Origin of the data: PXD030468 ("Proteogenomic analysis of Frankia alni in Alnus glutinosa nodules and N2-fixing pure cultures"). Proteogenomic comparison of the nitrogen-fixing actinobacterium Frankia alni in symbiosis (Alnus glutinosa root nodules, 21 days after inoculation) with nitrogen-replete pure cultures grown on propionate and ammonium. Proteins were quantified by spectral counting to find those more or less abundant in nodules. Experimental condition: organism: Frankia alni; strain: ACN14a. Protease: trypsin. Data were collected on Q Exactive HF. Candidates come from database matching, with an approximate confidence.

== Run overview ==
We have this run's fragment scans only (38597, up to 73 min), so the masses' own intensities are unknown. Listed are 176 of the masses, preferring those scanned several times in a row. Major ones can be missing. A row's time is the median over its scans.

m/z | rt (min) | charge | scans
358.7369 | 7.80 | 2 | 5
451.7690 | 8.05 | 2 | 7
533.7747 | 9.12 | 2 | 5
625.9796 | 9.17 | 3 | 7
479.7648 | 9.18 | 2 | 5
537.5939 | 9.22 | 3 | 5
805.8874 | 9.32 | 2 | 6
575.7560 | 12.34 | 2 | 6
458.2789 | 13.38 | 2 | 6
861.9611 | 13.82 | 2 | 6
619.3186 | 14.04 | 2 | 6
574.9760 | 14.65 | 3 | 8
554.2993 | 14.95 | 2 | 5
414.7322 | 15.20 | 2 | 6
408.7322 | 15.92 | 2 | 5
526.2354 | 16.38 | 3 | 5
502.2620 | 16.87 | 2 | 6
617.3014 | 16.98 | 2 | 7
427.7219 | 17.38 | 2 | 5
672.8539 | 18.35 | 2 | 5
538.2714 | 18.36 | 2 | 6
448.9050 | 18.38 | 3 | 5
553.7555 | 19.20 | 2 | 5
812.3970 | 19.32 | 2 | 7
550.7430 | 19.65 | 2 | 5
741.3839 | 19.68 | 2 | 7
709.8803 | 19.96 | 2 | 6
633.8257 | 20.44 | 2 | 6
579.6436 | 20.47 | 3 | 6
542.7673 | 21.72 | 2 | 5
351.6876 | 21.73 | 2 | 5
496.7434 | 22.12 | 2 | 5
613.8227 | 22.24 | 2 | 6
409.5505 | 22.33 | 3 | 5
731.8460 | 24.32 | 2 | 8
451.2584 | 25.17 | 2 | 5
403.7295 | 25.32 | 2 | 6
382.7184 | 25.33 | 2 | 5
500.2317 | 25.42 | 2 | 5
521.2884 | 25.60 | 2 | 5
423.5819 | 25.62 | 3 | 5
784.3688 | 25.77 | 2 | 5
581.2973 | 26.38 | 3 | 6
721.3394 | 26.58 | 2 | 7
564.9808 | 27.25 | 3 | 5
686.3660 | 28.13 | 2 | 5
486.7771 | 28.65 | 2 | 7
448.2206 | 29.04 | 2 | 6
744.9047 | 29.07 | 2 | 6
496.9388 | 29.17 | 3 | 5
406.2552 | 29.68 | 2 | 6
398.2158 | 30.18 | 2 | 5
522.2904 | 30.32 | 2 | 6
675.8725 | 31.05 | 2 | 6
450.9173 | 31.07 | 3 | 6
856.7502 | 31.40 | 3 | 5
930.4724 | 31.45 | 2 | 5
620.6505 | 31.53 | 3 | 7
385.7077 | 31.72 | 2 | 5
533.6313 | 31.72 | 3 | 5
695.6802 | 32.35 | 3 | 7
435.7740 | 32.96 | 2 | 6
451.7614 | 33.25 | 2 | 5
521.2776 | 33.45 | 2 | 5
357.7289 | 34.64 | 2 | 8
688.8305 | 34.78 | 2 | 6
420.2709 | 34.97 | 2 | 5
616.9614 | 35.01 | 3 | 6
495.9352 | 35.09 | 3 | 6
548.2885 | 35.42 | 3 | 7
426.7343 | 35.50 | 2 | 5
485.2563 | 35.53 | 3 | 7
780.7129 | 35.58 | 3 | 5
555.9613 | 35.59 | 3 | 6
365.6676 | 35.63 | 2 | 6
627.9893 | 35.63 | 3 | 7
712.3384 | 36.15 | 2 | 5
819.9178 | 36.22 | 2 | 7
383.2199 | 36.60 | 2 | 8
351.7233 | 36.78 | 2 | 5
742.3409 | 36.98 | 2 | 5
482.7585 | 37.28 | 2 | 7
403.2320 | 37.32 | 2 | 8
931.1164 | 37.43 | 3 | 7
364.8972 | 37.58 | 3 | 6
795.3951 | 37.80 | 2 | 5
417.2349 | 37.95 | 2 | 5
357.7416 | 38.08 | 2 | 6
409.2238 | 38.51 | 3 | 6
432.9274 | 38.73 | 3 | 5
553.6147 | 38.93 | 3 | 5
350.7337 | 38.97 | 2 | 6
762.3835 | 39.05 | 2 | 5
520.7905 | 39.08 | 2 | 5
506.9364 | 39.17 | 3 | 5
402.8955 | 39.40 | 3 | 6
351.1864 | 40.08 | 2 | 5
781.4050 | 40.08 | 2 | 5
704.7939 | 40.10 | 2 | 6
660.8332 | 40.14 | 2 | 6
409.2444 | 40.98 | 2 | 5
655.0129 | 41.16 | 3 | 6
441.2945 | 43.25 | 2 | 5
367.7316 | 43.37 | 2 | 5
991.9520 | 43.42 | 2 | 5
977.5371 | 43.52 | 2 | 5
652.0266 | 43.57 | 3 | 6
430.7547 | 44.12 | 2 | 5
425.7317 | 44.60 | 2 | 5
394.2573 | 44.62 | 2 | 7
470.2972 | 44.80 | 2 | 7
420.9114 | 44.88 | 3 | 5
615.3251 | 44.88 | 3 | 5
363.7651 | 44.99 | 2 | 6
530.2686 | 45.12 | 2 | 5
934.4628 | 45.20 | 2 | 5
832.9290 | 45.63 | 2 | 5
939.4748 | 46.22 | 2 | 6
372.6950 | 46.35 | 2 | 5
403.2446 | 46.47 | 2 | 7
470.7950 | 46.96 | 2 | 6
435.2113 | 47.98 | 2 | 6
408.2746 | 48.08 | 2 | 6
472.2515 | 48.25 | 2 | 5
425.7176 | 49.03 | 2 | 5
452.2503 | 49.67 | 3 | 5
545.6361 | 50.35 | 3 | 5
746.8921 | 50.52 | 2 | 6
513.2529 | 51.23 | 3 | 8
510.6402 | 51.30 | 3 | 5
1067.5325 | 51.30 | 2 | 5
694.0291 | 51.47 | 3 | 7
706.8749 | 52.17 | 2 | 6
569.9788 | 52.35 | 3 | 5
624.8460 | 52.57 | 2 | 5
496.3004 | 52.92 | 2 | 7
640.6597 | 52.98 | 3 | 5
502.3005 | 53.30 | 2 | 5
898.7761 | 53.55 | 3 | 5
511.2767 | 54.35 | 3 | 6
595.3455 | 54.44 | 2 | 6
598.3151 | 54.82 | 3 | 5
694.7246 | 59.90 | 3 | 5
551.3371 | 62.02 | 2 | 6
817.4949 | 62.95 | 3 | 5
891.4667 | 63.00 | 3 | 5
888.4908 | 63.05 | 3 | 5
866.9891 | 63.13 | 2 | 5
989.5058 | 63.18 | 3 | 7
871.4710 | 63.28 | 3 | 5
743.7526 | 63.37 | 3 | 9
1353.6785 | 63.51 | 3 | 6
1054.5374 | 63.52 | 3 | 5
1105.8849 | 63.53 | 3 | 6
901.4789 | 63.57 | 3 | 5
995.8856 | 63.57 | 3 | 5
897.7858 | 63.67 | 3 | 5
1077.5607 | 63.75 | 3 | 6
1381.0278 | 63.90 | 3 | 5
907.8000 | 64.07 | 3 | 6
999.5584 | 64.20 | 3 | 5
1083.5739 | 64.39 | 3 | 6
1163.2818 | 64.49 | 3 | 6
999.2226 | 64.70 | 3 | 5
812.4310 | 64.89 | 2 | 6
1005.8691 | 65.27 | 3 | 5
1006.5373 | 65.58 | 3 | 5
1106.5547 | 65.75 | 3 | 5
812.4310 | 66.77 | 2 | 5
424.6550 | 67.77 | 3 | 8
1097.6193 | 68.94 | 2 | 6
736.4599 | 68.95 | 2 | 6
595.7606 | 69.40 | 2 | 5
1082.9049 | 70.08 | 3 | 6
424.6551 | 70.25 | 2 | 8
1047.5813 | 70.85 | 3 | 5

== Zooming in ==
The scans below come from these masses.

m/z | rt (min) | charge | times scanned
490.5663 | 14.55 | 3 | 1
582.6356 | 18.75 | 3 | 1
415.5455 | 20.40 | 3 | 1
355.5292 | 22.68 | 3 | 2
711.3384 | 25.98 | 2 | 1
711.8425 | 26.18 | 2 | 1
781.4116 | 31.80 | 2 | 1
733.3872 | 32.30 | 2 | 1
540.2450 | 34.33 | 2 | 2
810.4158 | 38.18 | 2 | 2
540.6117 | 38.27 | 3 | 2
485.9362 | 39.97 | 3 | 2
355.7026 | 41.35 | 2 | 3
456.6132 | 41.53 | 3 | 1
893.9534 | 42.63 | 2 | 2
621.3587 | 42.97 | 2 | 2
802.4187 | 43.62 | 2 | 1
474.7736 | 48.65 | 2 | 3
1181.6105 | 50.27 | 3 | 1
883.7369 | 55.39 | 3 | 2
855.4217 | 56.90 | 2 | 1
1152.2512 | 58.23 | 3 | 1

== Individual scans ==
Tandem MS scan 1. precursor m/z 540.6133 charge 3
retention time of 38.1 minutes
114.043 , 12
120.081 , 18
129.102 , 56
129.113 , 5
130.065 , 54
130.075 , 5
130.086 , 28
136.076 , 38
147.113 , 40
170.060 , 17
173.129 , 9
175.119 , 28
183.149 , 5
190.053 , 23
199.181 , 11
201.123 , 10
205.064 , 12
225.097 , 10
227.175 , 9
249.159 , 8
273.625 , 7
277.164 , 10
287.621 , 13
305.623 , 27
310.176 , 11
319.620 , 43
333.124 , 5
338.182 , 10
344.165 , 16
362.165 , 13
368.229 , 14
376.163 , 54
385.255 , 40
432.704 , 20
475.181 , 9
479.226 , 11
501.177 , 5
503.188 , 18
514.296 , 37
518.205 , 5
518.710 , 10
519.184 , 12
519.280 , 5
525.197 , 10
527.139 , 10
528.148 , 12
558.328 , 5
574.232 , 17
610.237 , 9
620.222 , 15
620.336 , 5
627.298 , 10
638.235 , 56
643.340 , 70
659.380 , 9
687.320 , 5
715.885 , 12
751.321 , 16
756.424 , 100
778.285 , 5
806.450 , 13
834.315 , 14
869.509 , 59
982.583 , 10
Proposed sequence: (+42.01)-M(+15.99)HSSHLLLEEPIR (near certain)
Labelled peaks: imm R 129.11; y1 175.12; b1 190.05; int(LL-28) 199.18; int(HS) 225.10; int(LL) 227.18; b5^2 319.62; int(SHL) 338.18; y3-17 368.23; b6^2 376.16; y3 385.26; b7^2 432.70; b4 501.18; y4 514.30; parent-64^3 519.28; b5-64 574.23; a5 610.24; b5-18 620.22; b5 638.24; y5 643.34; b6-64 687.32; y12^2 715.89; b6 751.32; y6 756.42; y7 869.51; y8 982.58

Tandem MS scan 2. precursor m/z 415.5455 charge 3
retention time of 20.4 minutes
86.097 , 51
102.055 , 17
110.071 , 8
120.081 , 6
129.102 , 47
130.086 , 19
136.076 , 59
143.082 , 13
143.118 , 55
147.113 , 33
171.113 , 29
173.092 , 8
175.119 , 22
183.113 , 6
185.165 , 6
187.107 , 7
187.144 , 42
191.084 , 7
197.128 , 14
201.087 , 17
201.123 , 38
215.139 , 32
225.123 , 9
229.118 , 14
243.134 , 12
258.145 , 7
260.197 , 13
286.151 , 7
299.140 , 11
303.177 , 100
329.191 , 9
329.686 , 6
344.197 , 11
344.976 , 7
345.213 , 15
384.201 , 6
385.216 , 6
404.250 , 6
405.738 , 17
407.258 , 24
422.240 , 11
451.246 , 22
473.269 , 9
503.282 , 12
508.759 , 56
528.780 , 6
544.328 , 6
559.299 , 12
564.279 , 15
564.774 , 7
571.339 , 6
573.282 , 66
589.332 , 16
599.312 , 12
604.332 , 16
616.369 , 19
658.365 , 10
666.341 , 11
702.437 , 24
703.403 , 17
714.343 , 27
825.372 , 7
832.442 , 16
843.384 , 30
Proposed sequence: VEDVDRLDQR (very likely)
Labelled peaks: imm L/I 86.10; imm E 102.06; y1 175.12; a2 201.12; b2 229.12; y2-17 286.15; y2 303.18; y5^2 344.20; int(DRL) 385.22; y7^2 451.25; y8^2 508.76; y9-18^2 564.28; y9^2 573.28; b6 714.34

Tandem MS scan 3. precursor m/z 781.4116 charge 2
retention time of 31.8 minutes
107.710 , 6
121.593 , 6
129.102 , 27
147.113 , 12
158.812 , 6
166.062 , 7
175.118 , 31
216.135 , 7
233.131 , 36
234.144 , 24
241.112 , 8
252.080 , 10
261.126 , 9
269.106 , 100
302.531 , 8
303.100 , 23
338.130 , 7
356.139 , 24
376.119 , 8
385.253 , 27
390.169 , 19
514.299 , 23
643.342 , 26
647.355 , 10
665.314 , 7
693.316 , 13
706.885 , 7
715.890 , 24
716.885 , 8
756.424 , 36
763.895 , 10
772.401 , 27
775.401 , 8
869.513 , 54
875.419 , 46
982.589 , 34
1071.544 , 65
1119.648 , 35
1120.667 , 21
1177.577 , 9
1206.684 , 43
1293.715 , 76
Against scan 1, this peptide measures about 58.01 Da lighter. The peaks in common include that scan's y1, y3, y4, y5, y6, y7, y8 and y12^2. Shifted by that mass: scan 1's b6 to 693.32.
Proposed sequence: MHSSHLLLEEPIR (near certain)
Labelled peaks: y1 175.12; a2 241.11; b2 269.11; b3-18 338.13; b3 356.14; y3 385.25; y4 514.30; y5 643.34; y11^2 647.36; a6 665.31; b6 693.32; y12-18^2 706.89; y12^2 715.89; y6 756.42; parent-18^2 772.40; y7 869.51; y8 982.59; y9 1119.65; b10 1177.58; y10 1206.68; y11 1293.72

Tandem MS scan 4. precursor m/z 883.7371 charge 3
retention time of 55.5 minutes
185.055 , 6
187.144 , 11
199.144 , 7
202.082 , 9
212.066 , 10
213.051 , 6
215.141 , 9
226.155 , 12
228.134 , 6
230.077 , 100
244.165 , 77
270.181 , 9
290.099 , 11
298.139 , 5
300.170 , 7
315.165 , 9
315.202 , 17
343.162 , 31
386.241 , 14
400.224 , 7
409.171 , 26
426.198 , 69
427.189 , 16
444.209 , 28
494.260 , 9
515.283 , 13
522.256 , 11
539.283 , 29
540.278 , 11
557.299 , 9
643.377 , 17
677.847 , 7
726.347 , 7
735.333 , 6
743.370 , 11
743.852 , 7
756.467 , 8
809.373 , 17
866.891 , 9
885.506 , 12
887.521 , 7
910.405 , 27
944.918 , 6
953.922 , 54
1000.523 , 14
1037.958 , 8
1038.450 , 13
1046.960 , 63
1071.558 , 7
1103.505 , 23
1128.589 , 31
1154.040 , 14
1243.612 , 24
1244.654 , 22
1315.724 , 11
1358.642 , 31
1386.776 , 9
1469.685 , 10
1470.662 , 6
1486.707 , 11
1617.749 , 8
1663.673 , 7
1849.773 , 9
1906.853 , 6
Proposed sequence: DNLTLWTSDAN(+0.98)DDGGDEIKEAAAPK isolated at M+2 (likely) or DNLTLWTSDANDDGGDEIKEAAAPK isolated at M+3 (long shot)
Deamidation and a 13C precursor both add about 1 Da.
Labelled peaks for the leading candidate: int(LT-28) 187.14; a2 202.08; b2-18 212.07; b2-17 213.05; int(LT) 215.14; y2-18 226.16; int(NL) 228.13; b2 230.08; y2 244.17; int(LW) 300.17; a3 315.17; y3 315.20; b3 343.16; y4 386.24; b4-18 426.20; b4 444.21; b5-18 539.28; b5 557.30; b6-17 726.35; b6 743.37; y10 1071.56; y11 1128.59

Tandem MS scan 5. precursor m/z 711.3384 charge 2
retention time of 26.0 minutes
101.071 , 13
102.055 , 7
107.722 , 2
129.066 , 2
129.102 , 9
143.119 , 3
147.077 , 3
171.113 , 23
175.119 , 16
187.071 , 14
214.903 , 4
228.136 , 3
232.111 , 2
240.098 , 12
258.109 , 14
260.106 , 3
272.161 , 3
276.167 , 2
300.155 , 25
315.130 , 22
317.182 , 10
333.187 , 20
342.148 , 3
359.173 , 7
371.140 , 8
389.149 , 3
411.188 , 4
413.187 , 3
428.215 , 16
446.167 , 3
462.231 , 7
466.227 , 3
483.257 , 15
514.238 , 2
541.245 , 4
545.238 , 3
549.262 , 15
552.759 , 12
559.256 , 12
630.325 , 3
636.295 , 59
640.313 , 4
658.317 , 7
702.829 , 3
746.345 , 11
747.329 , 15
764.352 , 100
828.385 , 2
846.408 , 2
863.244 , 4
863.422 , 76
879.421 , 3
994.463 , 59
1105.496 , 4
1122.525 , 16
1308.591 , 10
Proposed sequence: LGEQMVQSSEGTR (near certain)
Labelled peaks: imm Q 101.07; imm E 102.06; a2 143.12; b2 171.11; y1 175.12; int(GE) 187.07; int(VQ) 228.14; int(QM-28) 232.11; int(EQ-18) 240.10; int(EQ) 258.11; int(QM) 260.11; a3 272.16; y2 276.17; b3 300.16; int(GEQ) 315.13; y3 333.19; int(QMV) 359.17; int(EQM-18) 371.14; int(EQM) 389.15; b4-17 411.19; b4 428.22; int(GEQM) 446.17; y4 462.23; b5-18 541.25; y5 549.26; y10-18^2 552.76; b5 559.26; a6 630.33; y6 636.30; b6-18 640.31; b6 658.32; parent-17^2 702.83; y7-18 746.35; y7-17 747.33; y7 764.35; y8 863.42; y9 994.46; y10-17 1105.50; y10 1122.53; y12 1308.59

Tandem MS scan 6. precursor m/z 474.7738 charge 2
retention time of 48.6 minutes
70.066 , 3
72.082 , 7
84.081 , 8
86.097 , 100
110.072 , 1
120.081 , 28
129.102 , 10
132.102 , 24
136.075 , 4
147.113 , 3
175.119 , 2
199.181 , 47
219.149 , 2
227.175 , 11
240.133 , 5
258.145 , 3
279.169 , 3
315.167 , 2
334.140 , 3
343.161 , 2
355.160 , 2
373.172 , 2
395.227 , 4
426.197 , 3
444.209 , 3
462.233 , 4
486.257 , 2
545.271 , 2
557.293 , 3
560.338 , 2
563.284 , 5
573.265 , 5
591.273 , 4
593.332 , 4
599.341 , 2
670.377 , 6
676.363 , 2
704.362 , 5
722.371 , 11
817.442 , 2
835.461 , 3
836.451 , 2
Proposed sequence: LLEKDAFL (near certain)
Labelled peaks: imm K-17 84.08; imm L/I 86.10; imm F 120.08; y1 132.10; a2 199.18; b2 227.18; int(EK-18) 240.13; int(EK) 258.15; y2 279.17; int(KDA) 315.17; int(DAF) 334.14; int(EKD-18) 355.16; int(EKD) 373.17; int(EKDA) 444.21; int(KDAF) 462.23; int(LEKD) 486.26; y5 593.33; b5 599.34; b6 670.38; y6-18 704.36; y6 722.37; b7 817.44; y7 835.46

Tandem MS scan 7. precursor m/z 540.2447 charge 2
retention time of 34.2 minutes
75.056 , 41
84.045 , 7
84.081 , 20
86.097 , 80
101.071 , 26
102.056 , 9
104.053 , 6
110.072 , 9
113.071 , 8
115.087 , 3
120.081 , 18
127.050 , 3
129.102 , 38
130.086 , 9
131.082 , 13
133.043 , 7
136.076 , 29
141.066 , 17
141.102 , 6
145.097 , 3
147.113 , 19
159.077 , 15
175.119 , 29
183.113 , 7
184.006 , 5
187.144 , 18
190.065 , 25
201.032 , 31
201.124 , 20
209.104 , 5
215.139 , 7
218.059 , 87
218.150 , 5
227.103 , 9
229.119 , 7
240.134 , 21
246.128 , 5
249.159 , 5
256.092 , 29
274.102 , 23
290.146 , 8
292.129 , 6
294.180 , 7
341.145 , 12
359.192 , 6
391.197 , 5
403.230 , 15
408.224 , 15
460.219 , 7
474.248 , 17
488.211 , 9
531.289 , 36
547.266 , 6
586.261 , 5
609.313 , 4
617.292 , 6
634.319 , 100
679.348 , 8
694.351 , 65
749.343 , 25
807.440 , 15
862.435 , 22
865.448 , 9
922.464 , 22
Proposed sequence: GC(+57.02)LDPENFK (near certain)
Labelled peaks: imm E-18 84.05; imm K-17 84.08; imm L/I 86.10; imm E 102.06; imm F 120.08; y1-18 129.10; y1-17 130.09; imm C(cam) 133.04; y1 147.11; a2 190.07; b2 218.06; y2 294.18; int(PEN) 341.15; y3-17 391.20; y3 408.22; int(PENF) 488.21; y5-17 617.29; y5 634.32; y6 749.34; y7 862.44

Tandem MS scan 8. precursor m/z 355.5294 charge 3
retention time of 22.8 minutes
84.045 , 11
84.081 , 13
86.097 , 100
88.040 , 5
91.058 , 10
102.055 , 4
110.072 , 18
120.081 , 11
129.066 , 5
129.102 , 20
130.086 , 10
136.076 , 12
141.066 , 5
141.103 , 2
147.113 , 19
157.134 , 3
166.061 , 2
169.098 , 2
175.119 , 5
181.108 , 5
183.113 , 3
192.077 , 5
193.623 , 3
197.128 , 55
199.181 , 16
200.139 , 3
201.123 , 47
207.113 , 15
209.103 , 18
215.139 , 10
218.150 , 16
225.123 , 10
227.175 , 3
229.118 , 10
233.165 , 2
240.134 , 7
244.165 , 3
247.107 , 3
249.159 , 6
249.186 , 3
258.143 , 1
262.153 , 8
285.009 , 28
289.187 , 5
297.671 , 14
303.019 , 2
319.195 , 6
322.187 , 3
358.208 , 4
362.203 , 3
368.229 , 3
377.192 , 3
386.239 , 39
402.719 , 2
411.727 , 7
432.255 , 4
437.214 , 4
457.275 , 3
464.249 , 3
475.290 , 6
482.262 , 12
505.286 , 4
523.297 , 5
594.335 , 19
Proposed sequence: ELDLAHPAAK (toss-up) or EIDLAHPAAK (toss-up)
These differ only by I and L, which have the same mass.
Labelled peaks for the leading candidate: imm E-18 84.05; imm K-17 84.08; imm L/I 86.10; imm D 88.04; a1 102.06; imm H 110.07; y1-18 129.10; y1-17 130.09; int(PA-28) 141.10; y1 147.11; int(PA) 169.10; int(AH-28) 181.11; y4^2 193.62; y2-18 200.14; y2-17 201.12; int(AH) 209.10; a2 215.14; y2 218.15; b2-18 225.12; int(LD) 229.12; int(PAA) 240.13; y5^2 262.15; y3 289.19; y6^2 297.67; int(LAH) 322.19; y4-18 368.23; int(AHPA) 377.19; y4 386.24; y8-18^2 402.72; y8^2 411.73; int(DLAH) 437.21; y5 523.30; y6 594.34

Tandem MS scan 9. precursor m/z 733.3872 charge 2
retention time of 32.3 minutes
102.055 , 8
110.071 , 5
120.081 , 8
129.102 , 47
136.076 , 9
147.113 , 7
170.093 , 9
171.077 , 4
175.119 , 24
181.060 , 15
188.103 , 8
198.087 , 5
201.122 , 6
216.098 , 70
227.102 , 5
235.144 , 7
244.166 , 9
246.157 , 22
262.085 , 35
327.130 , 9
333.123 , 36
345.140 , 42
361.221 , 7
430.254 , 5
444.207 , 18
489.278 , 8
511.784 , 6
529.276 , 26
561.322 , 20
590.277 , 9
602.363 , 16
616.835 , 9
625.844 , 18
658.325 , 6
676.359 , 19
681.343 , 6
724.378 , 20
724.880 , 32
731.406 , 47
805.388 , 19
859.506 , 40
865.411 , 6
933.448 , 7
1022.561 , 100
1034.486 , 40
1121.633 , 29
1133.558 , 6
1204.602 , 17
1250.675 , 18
Proposed sequence: NTDLYKELQSVR (near certain)
Labelled peaks: imm E 102.06; imm Y 136.08; y1 175.12; a2 188.10; b2-18 198.09; b2 216.10; y3 361.22; y7^2 430.25; b4 444.21; y4 489.28; y8^2 511.78; y5 602.36; y10-18^2 616.84; y10^2 625.84; y11^2 676.36; parent-18^2 724.38; parent-17^2 724.88; y6 731.41; y7 859.51; y8 1022.56; y10 1250.68

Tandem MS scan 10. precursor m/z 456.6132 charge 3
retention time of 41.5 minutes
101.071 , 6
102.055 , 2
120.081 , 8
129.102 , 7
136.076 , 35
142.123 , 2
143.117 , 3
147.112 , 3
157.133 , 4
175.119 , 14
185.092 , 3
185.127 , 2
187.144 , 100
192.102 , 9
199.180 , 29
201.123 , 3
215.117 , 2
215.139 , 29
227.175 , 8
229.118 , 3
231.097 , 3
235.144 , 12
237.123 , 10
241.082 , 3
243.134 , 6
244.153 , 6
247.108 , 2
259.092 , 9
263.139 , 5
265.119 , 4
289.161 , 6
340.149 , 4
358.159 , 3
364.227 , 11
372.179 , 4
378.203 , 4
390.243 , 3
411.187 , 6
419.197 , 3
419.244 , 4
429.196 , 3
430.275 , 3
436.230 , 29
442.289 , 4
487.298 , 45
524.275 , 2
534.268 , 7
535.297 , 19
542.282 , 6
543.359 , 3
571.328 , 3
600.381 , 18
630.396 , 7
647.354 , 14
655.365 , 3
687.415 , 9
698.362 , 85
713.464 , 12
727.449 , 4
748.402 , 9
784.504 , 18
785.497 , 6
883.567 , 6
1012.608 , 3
Proposed sequence: ILEEVAIIPSKR (toss-up) or LLEEVAIIPSKR (toss-up)
These differ only by I and L, which have the same mass.
Labelled peaks for the leading candidate: imm E 102.06; y1 175.12; a2 199.18; b2 227.18; y4-18^2 235.14; y4^2 244.15; int(EEV-18) 340.15; int(EEV) 358.16; int(LEE) 372.18; y3 390.24; int(EEVA) 429.20; y8^2 442.29; y4 487.30; y10^2 571.33; y5 600.38; b6 655.37; y6 713.46; y7 784.50; y8 883.57; y9 1012.61

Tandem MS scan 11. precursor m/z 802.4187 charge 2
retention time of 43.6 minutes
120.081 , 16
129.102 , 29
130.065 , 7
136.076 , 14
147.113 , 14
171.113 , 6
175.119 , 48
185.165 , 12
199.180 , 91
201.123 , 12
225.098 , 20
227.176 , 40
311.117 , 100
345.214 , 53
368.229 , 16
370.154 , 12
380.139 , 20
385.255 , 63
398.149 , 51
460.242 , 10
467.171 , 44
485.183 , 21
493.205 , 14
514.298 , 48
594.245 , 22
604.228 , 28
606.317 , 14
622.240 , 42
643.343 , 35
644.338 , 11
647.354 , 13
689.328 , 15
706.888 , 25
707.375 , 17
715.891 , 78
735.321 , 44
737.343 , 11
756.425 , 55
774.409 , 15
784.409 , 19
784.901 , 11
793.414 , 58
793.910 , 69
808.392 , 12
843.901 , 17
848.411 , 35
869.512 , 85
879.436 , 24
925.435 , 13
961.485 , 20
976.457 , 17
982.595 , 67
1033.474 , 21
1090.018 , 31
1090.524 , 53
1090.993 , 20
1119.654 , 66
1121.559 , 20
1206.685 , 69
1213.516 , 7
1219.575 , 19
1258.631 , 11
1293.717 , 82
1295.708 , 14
Relative to scan 1, this peptide measures about 16.00 Da lighter. Shared peaks include that scan's y1, y3, y4, y5, y6, y7, y8 and y12^2. Moved by the same mass: that scan's b4 to 485.18, b5 to 622.24, b6 to 735.32.
Proposed sequence: (+42.01)-MHSSHLLLEEPIR (near certain)
Labelled peaks: y1 175.12; int(LL-28) 199.18; int(HS) 225.10; int(LL) 227.18; b2 311.12; y3-17 368.23; a3 370.15; b3-18 380.14; y3 385.26; b3 398.15; b4-18 467.17; b4 485.18; y4 514.30; a5 594.25; b5-18 604.23; b5 622.24; y5 643.34; y12-18^2 706.89; y12-17^2 707.38; y12^2 715.89; b6 735.32; y6 756.43; parent-18^2 793.41; parent-17^2 793.91; b7 848.41; y7 869.51; b8 961.49; y8 982.60; y9 1119.65; y10 1206.69; b10 1219.58; y11 1293.72

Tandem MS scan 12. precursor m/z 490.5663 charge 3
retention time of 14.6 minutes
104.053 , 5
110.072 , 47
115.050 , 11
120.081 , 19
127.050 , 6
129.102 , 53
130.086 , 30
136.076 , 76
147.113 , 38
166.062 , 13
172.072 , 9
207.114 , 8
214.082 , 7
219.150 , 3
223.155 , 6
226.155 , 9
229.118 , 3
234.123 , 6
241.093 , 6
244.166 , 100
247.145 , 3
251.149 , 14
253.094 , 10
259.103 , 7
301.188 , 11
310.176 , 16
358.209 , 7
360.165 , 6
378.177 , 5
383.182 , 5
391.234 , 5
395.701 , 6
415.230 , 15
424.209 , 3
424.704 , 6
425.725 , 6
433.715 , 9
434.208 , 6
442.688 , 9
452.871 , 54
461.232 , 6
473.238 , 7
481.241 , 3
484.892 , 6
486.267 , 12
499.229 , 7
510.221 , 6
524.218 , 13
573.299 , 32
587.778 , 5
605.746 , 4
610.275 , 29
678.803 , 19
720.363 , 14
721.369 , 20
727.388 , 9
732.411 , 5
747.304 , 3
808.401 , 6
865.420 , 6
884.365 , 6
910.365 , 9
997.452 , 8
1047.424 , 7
Proposed sequence: LHDRNETMYYK (near certain)
Labelled peaks: imm M 104.05; imm H 110.07; y1-18 129.10; y1-17 130.09; imm Y 136.08; y1 147.11; a2 223.16; b2 251.15; y2 310.18; b6^2 383.18; b7-18^2 424.70; b7^2 433.72; y10^3 452.87; y3 473.24; parent-17^3 484.89; b8^2 499.23; y9^2 610.28; y10^2 678.80; b8 997.45

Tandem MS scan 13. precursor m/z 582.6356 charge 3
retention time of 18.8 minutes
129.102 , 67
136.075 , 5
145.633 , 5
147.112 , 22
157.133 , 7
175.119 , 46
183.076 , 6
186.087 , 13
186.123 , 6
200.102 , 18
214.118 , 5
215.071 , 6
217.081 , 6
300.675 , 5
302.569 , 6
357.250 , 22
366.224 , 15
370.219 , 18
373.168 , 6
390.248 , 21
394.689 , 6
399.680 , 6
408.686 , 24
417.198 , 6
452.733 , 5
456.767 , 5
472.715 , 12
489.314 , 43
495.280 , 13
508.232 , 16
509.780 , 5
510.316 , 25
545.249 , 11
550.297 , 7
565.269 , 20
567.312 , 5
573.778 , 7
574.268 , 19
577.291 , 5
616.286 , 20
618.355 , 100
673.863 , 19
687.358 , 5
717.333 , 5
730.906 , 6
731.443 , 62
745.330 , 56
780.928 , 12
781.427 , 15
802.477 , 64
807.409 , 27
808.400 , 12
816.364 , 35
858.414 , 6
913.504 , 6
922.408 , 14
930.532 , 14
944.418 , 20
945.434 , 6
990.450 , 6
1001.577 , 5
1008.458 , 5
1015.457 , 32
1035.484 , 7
Proposed sequence: MRQEAEAQAIEVSKR (near certain)
Labelled peaks: y1 175.12; int(AQ) 200.10; y5-18^2 300.68; y6^2 366.22; b6^2 373.17; y3 390.25; b7-18^2 399.68; b7^2 408.69; y8-18^2 456.77; b8^2 472.72; y4 489.31; b9^2 508.23; b4 545.25; b5 616.29; y5 618.36; a6 717.33; y6 731.44; b6 745.33; y7 802.48; b7 816.36; y8-17 913.50; y8 930.53; b8 944.42; y9 1001.58; b9 1015.46

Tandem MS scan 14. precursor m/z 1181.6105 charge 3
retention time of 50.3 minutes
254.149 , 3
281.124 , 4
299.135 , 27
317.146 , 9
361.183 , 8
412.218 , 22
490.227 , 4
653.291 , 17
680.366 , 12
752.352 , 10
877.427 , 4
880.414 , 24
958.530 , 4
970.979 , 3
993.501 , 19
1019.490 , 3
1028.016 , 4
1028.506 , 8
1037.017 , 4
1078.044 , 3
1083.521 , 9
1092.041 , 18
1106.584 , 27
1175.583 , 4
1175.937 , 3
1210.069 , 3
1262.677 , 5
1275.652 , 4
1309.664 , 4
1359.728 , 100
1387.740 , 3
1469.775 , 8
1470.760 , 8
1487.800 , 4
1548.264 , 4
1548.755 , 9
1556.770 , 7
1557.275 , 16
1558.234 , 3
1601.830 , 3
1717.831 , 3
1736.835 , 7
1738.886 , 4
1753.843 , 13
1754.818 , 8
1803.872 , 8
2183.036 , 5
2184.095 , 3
Proposed sequence: NTTIPTKKEQVFSTYSDNQPGVLIQVYEGER isolated at M+1 (very likely)
Labelled peaks: int(PGV) 254.15; b3-18 299.14; b3 317.15; y3 361.18; b4-18 412.22; y4 490.23; y5 653.29; y12^2 680.37; y6 752.35; y7 880.41; b17^2 970.98; y8 993.50; b18-17^2 1019.49; b18^2 1028.02; b19-17^2 1083.52; b19^2 1092.04; y9 1106.58; parent-17^3 1175.58; b22-17^2 1210.07; y11 1262.68; y12 1359.73; b12 1387.74; y13-18 1469.78; y13-17 1470.76; y13 1487.80; y27-17^2 1548.26; y27-17^2 13C 1548.76; y27^2 1556.77; y27^2 13C 1557.28; y14 1601.83; b15 1738.89; y16 1803.87; b19 2183.04

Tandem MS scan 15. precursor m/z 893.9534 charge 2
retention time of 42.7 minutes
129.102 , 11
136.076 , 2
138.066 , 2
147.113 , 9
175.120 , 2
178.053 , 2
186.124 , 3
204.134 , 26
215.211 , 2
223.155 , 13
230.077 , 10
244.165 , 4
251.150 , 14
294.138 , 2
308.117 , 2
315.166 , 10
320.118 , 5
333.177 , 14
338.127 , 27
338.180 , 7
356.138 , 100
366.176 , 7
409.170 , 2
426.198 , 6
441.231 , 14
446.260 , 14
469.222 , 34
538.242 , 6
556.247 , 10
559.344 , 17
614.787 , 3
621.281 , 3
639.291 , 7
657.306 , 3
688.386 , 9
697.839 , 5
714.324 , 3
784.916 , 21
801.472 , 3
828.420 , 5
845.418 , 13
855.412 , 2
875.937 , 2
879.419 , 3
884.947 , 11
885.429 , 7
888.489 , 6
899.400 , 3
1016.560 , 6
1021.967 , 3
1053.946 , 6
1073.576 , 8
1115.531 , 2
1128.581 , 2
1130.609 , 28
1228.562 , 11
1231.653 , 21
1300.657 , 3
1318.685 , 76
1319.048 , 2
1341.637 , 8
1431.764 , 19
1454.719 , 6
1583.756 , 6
Proposed sequence: MSHISTGGGASLELLEGK (near certain)
Labelled peaks: y1-18 129.10; y1 147.11; y2-18 186.12; y2 204.13; int(HI-28) 223.16; int(HI) 251.15; y3-18 315.17; y3 333.18; b3-18 338.13; int(SHI) 338.18; b3 356.14; y4 446.26; b4 469.22; b5-18 538.24; b5 556.25; y5 559.34; b13^2 614.79; b6-18 639.29; b6 657.31; y6 688.39; b7 714.32; y16^2 784.92; y7 801.47; parent-18^2 884.95; parent-17^2 885.43; b10 899.40; y10 1016.56; y11 1073.58; y12 1130.61; b13 1228.56; y13 1231.65; y14-18 1300.66; y14 1318.69; b14 1341.64; y15 1431.76; b15 1454.72; b16 1583.76

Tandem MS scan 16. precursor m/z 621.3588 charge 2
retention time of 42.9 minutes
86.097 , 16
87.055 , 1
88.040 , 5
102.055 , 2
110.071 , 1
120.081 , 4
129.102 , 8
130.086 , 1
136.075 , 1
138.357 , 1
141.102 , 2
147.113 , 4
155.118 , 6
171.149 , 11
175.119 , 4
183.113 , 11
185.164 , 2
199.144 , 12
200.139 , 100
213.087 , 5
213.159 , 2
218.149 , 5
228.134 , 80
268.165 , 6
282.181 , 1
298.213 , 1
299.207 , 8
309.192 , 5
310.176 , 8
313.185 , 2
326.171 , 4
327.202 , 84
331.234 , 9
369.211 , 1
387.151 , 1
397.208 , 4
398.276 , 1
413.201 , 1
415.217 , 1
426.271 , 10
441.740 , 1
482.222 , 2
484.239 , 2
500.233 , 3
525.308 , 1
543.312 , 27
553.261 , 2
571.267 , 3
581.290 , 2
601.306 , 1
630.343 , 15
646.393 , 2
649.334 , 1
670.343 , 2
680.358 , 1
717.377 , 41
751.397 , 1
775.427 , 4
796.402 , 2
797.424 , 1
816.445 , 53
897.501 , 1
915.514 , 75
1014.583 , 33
Proposed sequence: NLVVVSSPDLAK (near certain)
Labelled peaks: imm L/I 86.10; a1 87.06; imm D 88.04; y1-18 129.10; y1-17 130.09; y1 147.11; int(VV-28) 171.15; int(LV-28) 185.16; int(VV) 199.14; a2 200.14; int(PD) 213.09; int(LV) 213.16; y2 218.15; b2 228.13; int(VVV) 298.21; a3 299.21; b3-18 309.19; b3-17 310.18; int(PDL) 326.17; b3 327.20; y3 331.23; int(SSPD) 387.15; int(PDLA) 397.21; a4 398.28; int(SPDL) 413.20; b4 426.27; y5 543.31; y6 630.34; y7 717.38; y8 816.45; y9-18 897.50; y9 915.51; y10 1014.58

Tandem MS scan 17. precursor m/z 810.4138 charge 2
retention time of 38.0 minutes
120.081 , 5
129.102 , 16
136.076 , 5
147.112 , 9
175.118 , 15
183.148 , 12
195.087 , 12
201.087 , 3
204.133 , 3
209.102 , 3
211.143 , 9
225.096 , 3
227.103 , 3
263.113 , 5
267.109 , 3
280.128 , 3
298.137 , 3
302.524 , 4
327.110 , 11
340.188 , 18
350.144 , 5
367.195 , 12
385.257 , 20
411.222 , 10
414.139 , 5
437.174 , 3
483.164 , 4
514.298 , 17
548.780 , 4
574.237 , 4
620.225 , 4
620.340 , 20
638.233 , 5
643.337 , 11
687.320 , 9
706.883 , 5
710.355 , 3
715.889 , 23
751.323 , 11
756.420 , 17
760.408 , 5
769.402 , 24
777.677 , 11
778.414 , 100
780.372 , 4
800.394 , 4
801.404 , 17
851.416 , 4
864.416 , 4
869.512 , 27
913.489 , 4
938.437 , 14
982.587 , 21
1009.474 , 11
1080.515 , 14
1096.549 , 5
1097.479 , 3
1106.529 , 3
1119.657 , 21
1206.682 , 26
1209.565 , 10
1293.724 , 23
Same neutral mass as scan 1, in a different charge state and at about the same time. Shared peaks include that scan's y1, y3, y4, y5, y6, y7, y8 and y12^2.
Proposed sequence: (+42.01)-M(+15.99)HSSHLLLEEPIR (near certain)
Labelled peaks: y1 175.12; int(PI-28) 183.15; int(PI) 211.14; int(HS) 225.10; int(EP) 227.10; b2-64 263.11; b2 327.11; int(EPI) 340.19; b3-64 350.14; y3 385.26; b3 414.14; b4-64 437.17; b4-18 483.16; y4 514.30; b5-64 574.24; b5-18 620.23; b5 638.23; y5 643.34; b6-64 687.32; y12-18^2 706.88; y12^2 715.89; b6 751.32; y6 756.42; parent-64^2 778.41; parent-18^2 801.40; b7 864.42; y7 869.51; b8-64 913.49; y8 982.59; b9 1106.53; y9 1119.66; y10 1206.68; y11 1293.72

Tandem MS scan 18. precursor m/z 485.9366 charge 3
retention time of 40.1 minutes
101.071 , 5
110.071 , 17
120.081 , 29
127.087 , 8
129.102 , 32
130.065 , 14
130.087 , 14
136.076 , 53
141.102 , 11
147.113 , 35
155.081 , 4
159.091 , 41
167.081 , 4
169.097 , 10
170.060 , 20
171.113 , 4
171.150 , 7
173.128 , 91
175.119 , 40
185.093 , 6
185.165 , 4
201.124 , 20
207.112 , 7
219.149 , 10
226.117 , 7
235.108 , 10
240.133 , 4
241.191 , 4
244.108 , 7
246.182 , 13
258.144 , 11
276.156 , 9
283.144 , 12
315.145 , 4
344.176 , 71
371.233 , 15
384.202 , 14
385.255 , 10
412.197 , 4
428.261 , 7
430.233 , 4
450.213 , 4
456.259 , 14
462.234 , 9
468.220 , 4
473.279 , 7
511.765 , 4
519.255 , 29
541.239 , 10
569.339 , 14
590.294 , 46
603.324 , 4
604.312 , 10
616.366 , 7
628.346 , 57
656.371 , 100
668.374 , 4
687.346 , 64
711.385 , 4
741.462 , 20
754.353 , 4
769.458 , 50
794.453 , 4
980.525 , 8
Proposed sequence: unassigned

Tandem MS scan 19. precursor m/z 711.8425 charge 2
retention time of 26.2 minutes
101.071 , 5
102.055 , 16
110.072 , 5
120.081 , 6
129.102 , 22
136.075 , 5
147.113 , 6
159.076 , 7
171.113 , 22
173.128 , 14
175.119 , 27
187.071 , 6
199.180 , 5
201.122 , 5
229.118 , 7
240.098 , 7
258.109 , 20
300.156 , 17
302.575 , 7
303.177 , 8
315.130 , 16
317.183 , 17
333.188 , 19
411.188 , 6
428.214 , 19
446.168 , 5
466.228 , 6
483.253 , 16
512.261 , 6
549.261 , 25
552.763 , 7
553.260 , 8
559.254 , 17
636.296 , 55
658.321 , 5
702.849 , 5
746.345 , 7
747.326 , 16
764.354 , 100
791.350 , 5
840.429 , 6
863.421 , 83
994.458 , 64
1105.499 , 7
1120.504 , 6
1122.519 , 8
Proposed sequence: LGEQMVQSSEGTR isolated at M+1 (near certain)
Labelled peaks: imm Q 101.07; imm E 102.06; int(GT) 159.08; b2 171.11; y1 175.12; int(GE) 187.07; int(EQ-18) 240.10; int(EQ) 258.11; b3 300.16; int(GEQ) 315.13; y3 333.19; b4-17 411.19; b4 428.21; int(GEQM) 446.17; y5 549.26; y10-18^2 552.76; y10-18^2 13C 553.26; b5 559.25; y6 636.30; b6 658.32; y7-18 746.35; y7-17 747.33; y7 764.35; y8 863.42; y9 994.46; y10-17 1105.50; y10 1122.52

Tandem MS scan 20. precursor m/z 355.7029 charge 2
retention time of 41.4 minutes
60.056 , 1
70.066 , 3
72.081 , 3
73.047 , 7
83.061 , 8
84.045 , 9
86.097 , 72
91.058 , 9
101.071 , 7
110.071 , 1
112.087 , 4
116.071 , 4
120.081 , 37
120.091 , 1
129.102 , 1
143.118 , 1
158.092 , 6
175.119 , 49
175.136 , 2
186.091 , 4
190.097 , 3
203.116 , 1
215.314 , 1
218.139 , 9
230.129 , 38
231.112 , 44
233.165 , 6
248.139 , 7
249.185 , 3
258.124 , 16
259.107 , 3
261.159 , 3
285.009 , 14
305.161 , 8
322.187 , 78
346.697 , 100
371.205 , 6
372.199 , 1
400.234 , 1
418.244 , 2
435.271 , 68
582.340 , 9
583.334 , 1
Proposed sequence: unidentified

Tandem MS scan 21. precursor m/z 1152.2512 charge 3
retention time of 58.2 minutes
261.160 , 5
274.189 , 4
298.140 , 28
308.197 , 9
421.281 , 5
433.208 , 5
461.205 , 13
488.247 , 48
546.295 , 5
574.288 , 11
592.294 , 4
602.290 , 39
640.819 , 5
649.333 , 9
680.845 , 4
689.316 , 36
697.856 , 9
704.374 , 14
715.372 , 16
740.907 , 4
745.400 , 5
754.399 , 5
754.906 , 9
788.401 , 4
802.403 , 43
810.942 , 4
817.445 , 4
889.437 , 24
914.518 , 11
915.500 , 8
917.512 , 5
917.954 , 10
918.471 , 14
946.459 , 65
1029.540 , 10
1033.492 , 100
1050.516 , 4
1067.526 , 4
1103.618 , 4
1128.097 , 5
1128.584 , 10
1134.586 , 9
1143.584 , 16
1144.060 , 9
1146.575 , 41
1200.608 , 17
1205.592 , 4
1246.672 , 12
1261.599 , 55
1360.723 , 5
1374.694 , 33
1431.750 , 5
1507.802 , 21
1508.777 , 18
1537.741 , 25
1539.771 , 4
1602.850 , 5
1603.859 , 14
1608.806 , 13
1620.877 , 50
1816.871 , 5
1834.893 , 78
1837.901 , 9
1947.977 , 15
Proposed sequence: IFNGSGKPIDNGPPILPEAYLDISGSSINPSER (near certain)
Labelled peaks: b2 261.16; int(PEA) 298.14; int(PPI) 308.20; int(PPIL) 421.28; int(PEAY) 461.21; y4 488.25; int(PEAYL) 574.29; b12-17^2 592.29; y5 602.29; b13-17^2 640.82; b13^2 649.33; int(PEAYLD) 689.32; b14^2 697.86; b7 704.37; y6 715.37; b15-18^2 745.40; b15^2 754.40; y7 802.40; b16^2 810.94; y8 889.44; b9 914.52; y17^2 917.95; y9 946.46; b10 1029.54; y10 1033.49; y21^2 1128.10; y11-18 1128.58; b11 1143.58; y11 1146.58; b12 1200.61; y12 1261.60; y13 1374.69; y27-17^2 1431.75; b15 1507.80; y14 1537.74; b16-18 1602.85; b16-17 1603.86; y15 1608.81; b16 1620.88; y17-18 1816.87; y17 1834.89; y18 1947.98

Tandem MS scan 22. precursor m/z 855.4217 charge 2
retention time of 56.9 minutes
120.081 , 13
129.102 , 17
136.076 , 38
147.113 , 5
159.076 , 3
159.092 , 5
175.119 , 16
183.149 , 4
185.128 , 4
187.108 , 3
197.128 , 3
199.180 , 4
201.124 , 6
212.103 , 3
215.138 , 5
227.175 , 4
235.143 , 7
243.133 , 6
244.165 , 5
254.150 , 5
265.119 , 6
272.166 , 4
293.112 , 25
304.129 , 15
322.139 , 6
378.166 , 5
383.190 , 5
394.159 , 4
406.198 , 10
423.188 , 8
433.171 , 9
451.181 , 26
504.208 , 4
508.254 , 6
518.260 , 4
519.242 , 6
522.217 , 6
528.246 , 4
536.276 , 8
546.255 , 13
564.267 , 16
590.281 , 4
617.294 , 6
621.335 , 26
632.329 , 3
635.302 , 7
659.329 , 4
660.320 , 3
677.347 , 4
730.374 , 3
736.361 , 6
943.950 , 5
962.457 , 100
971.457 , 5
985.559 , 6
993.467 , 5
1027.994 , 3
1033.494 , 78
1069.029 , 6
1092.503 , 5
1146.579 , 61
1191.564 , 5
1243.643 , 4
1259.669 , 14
Proposed sequence: no confident match

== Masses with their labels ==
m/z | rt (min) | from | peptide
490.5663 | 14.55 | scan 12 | LHDRNETMYYK
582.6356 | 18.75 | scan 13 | MRQEAEAQAIEVSKR
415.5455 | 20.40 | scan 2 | VEDVDRLDQR
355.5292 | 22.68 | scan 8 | ELDLAHPAAK (I or L uncertain)
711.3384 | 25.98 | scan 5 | LGEQMVQSSEGTR
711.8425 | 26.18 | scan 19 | LGEQMVQSSEGTR isolated at M+1
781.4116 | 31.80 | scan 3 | MHSSHLLLEEPIR
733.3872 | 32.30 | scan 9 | NTDLYKELQSVR
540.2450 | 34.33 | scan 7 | GC(+57.02)LDPENFK
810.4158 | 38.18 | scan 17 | (+42.01)-M(+15.99)HSSHLLLEEPIR
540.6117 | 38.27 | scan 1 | (+42.01)-M(+15.99)HSSHLLLEEPIR
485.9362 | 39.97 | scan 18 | unknown
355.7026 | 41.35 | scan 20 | unknown
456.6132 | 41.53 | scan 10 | ILEEVAIIPSKR (I or L uncertain)
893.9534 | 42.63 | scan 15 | MSHISTGGGASLELLEGK
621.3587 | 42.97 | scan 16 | NLVVVSSPDLAK
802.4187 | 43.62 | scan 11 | (+42.01)-MHSSHLLLEEPIR
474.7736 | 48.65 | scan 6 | LLEKDAFL
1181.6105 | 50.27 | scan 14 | NTTIPTKKEQVFSTYSDNQPGVLIQVYEGER isolated at M+1
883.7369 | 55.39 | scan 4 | DNLTLWTSDAN(+0.98)DDGGDEIKEAAAPK isolated at M+2 (uncertain)
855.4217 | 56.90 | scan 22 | unknown
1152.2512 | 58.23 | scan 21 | IFNGSGKPIDNGPPILPEAYLDISGSSINPSER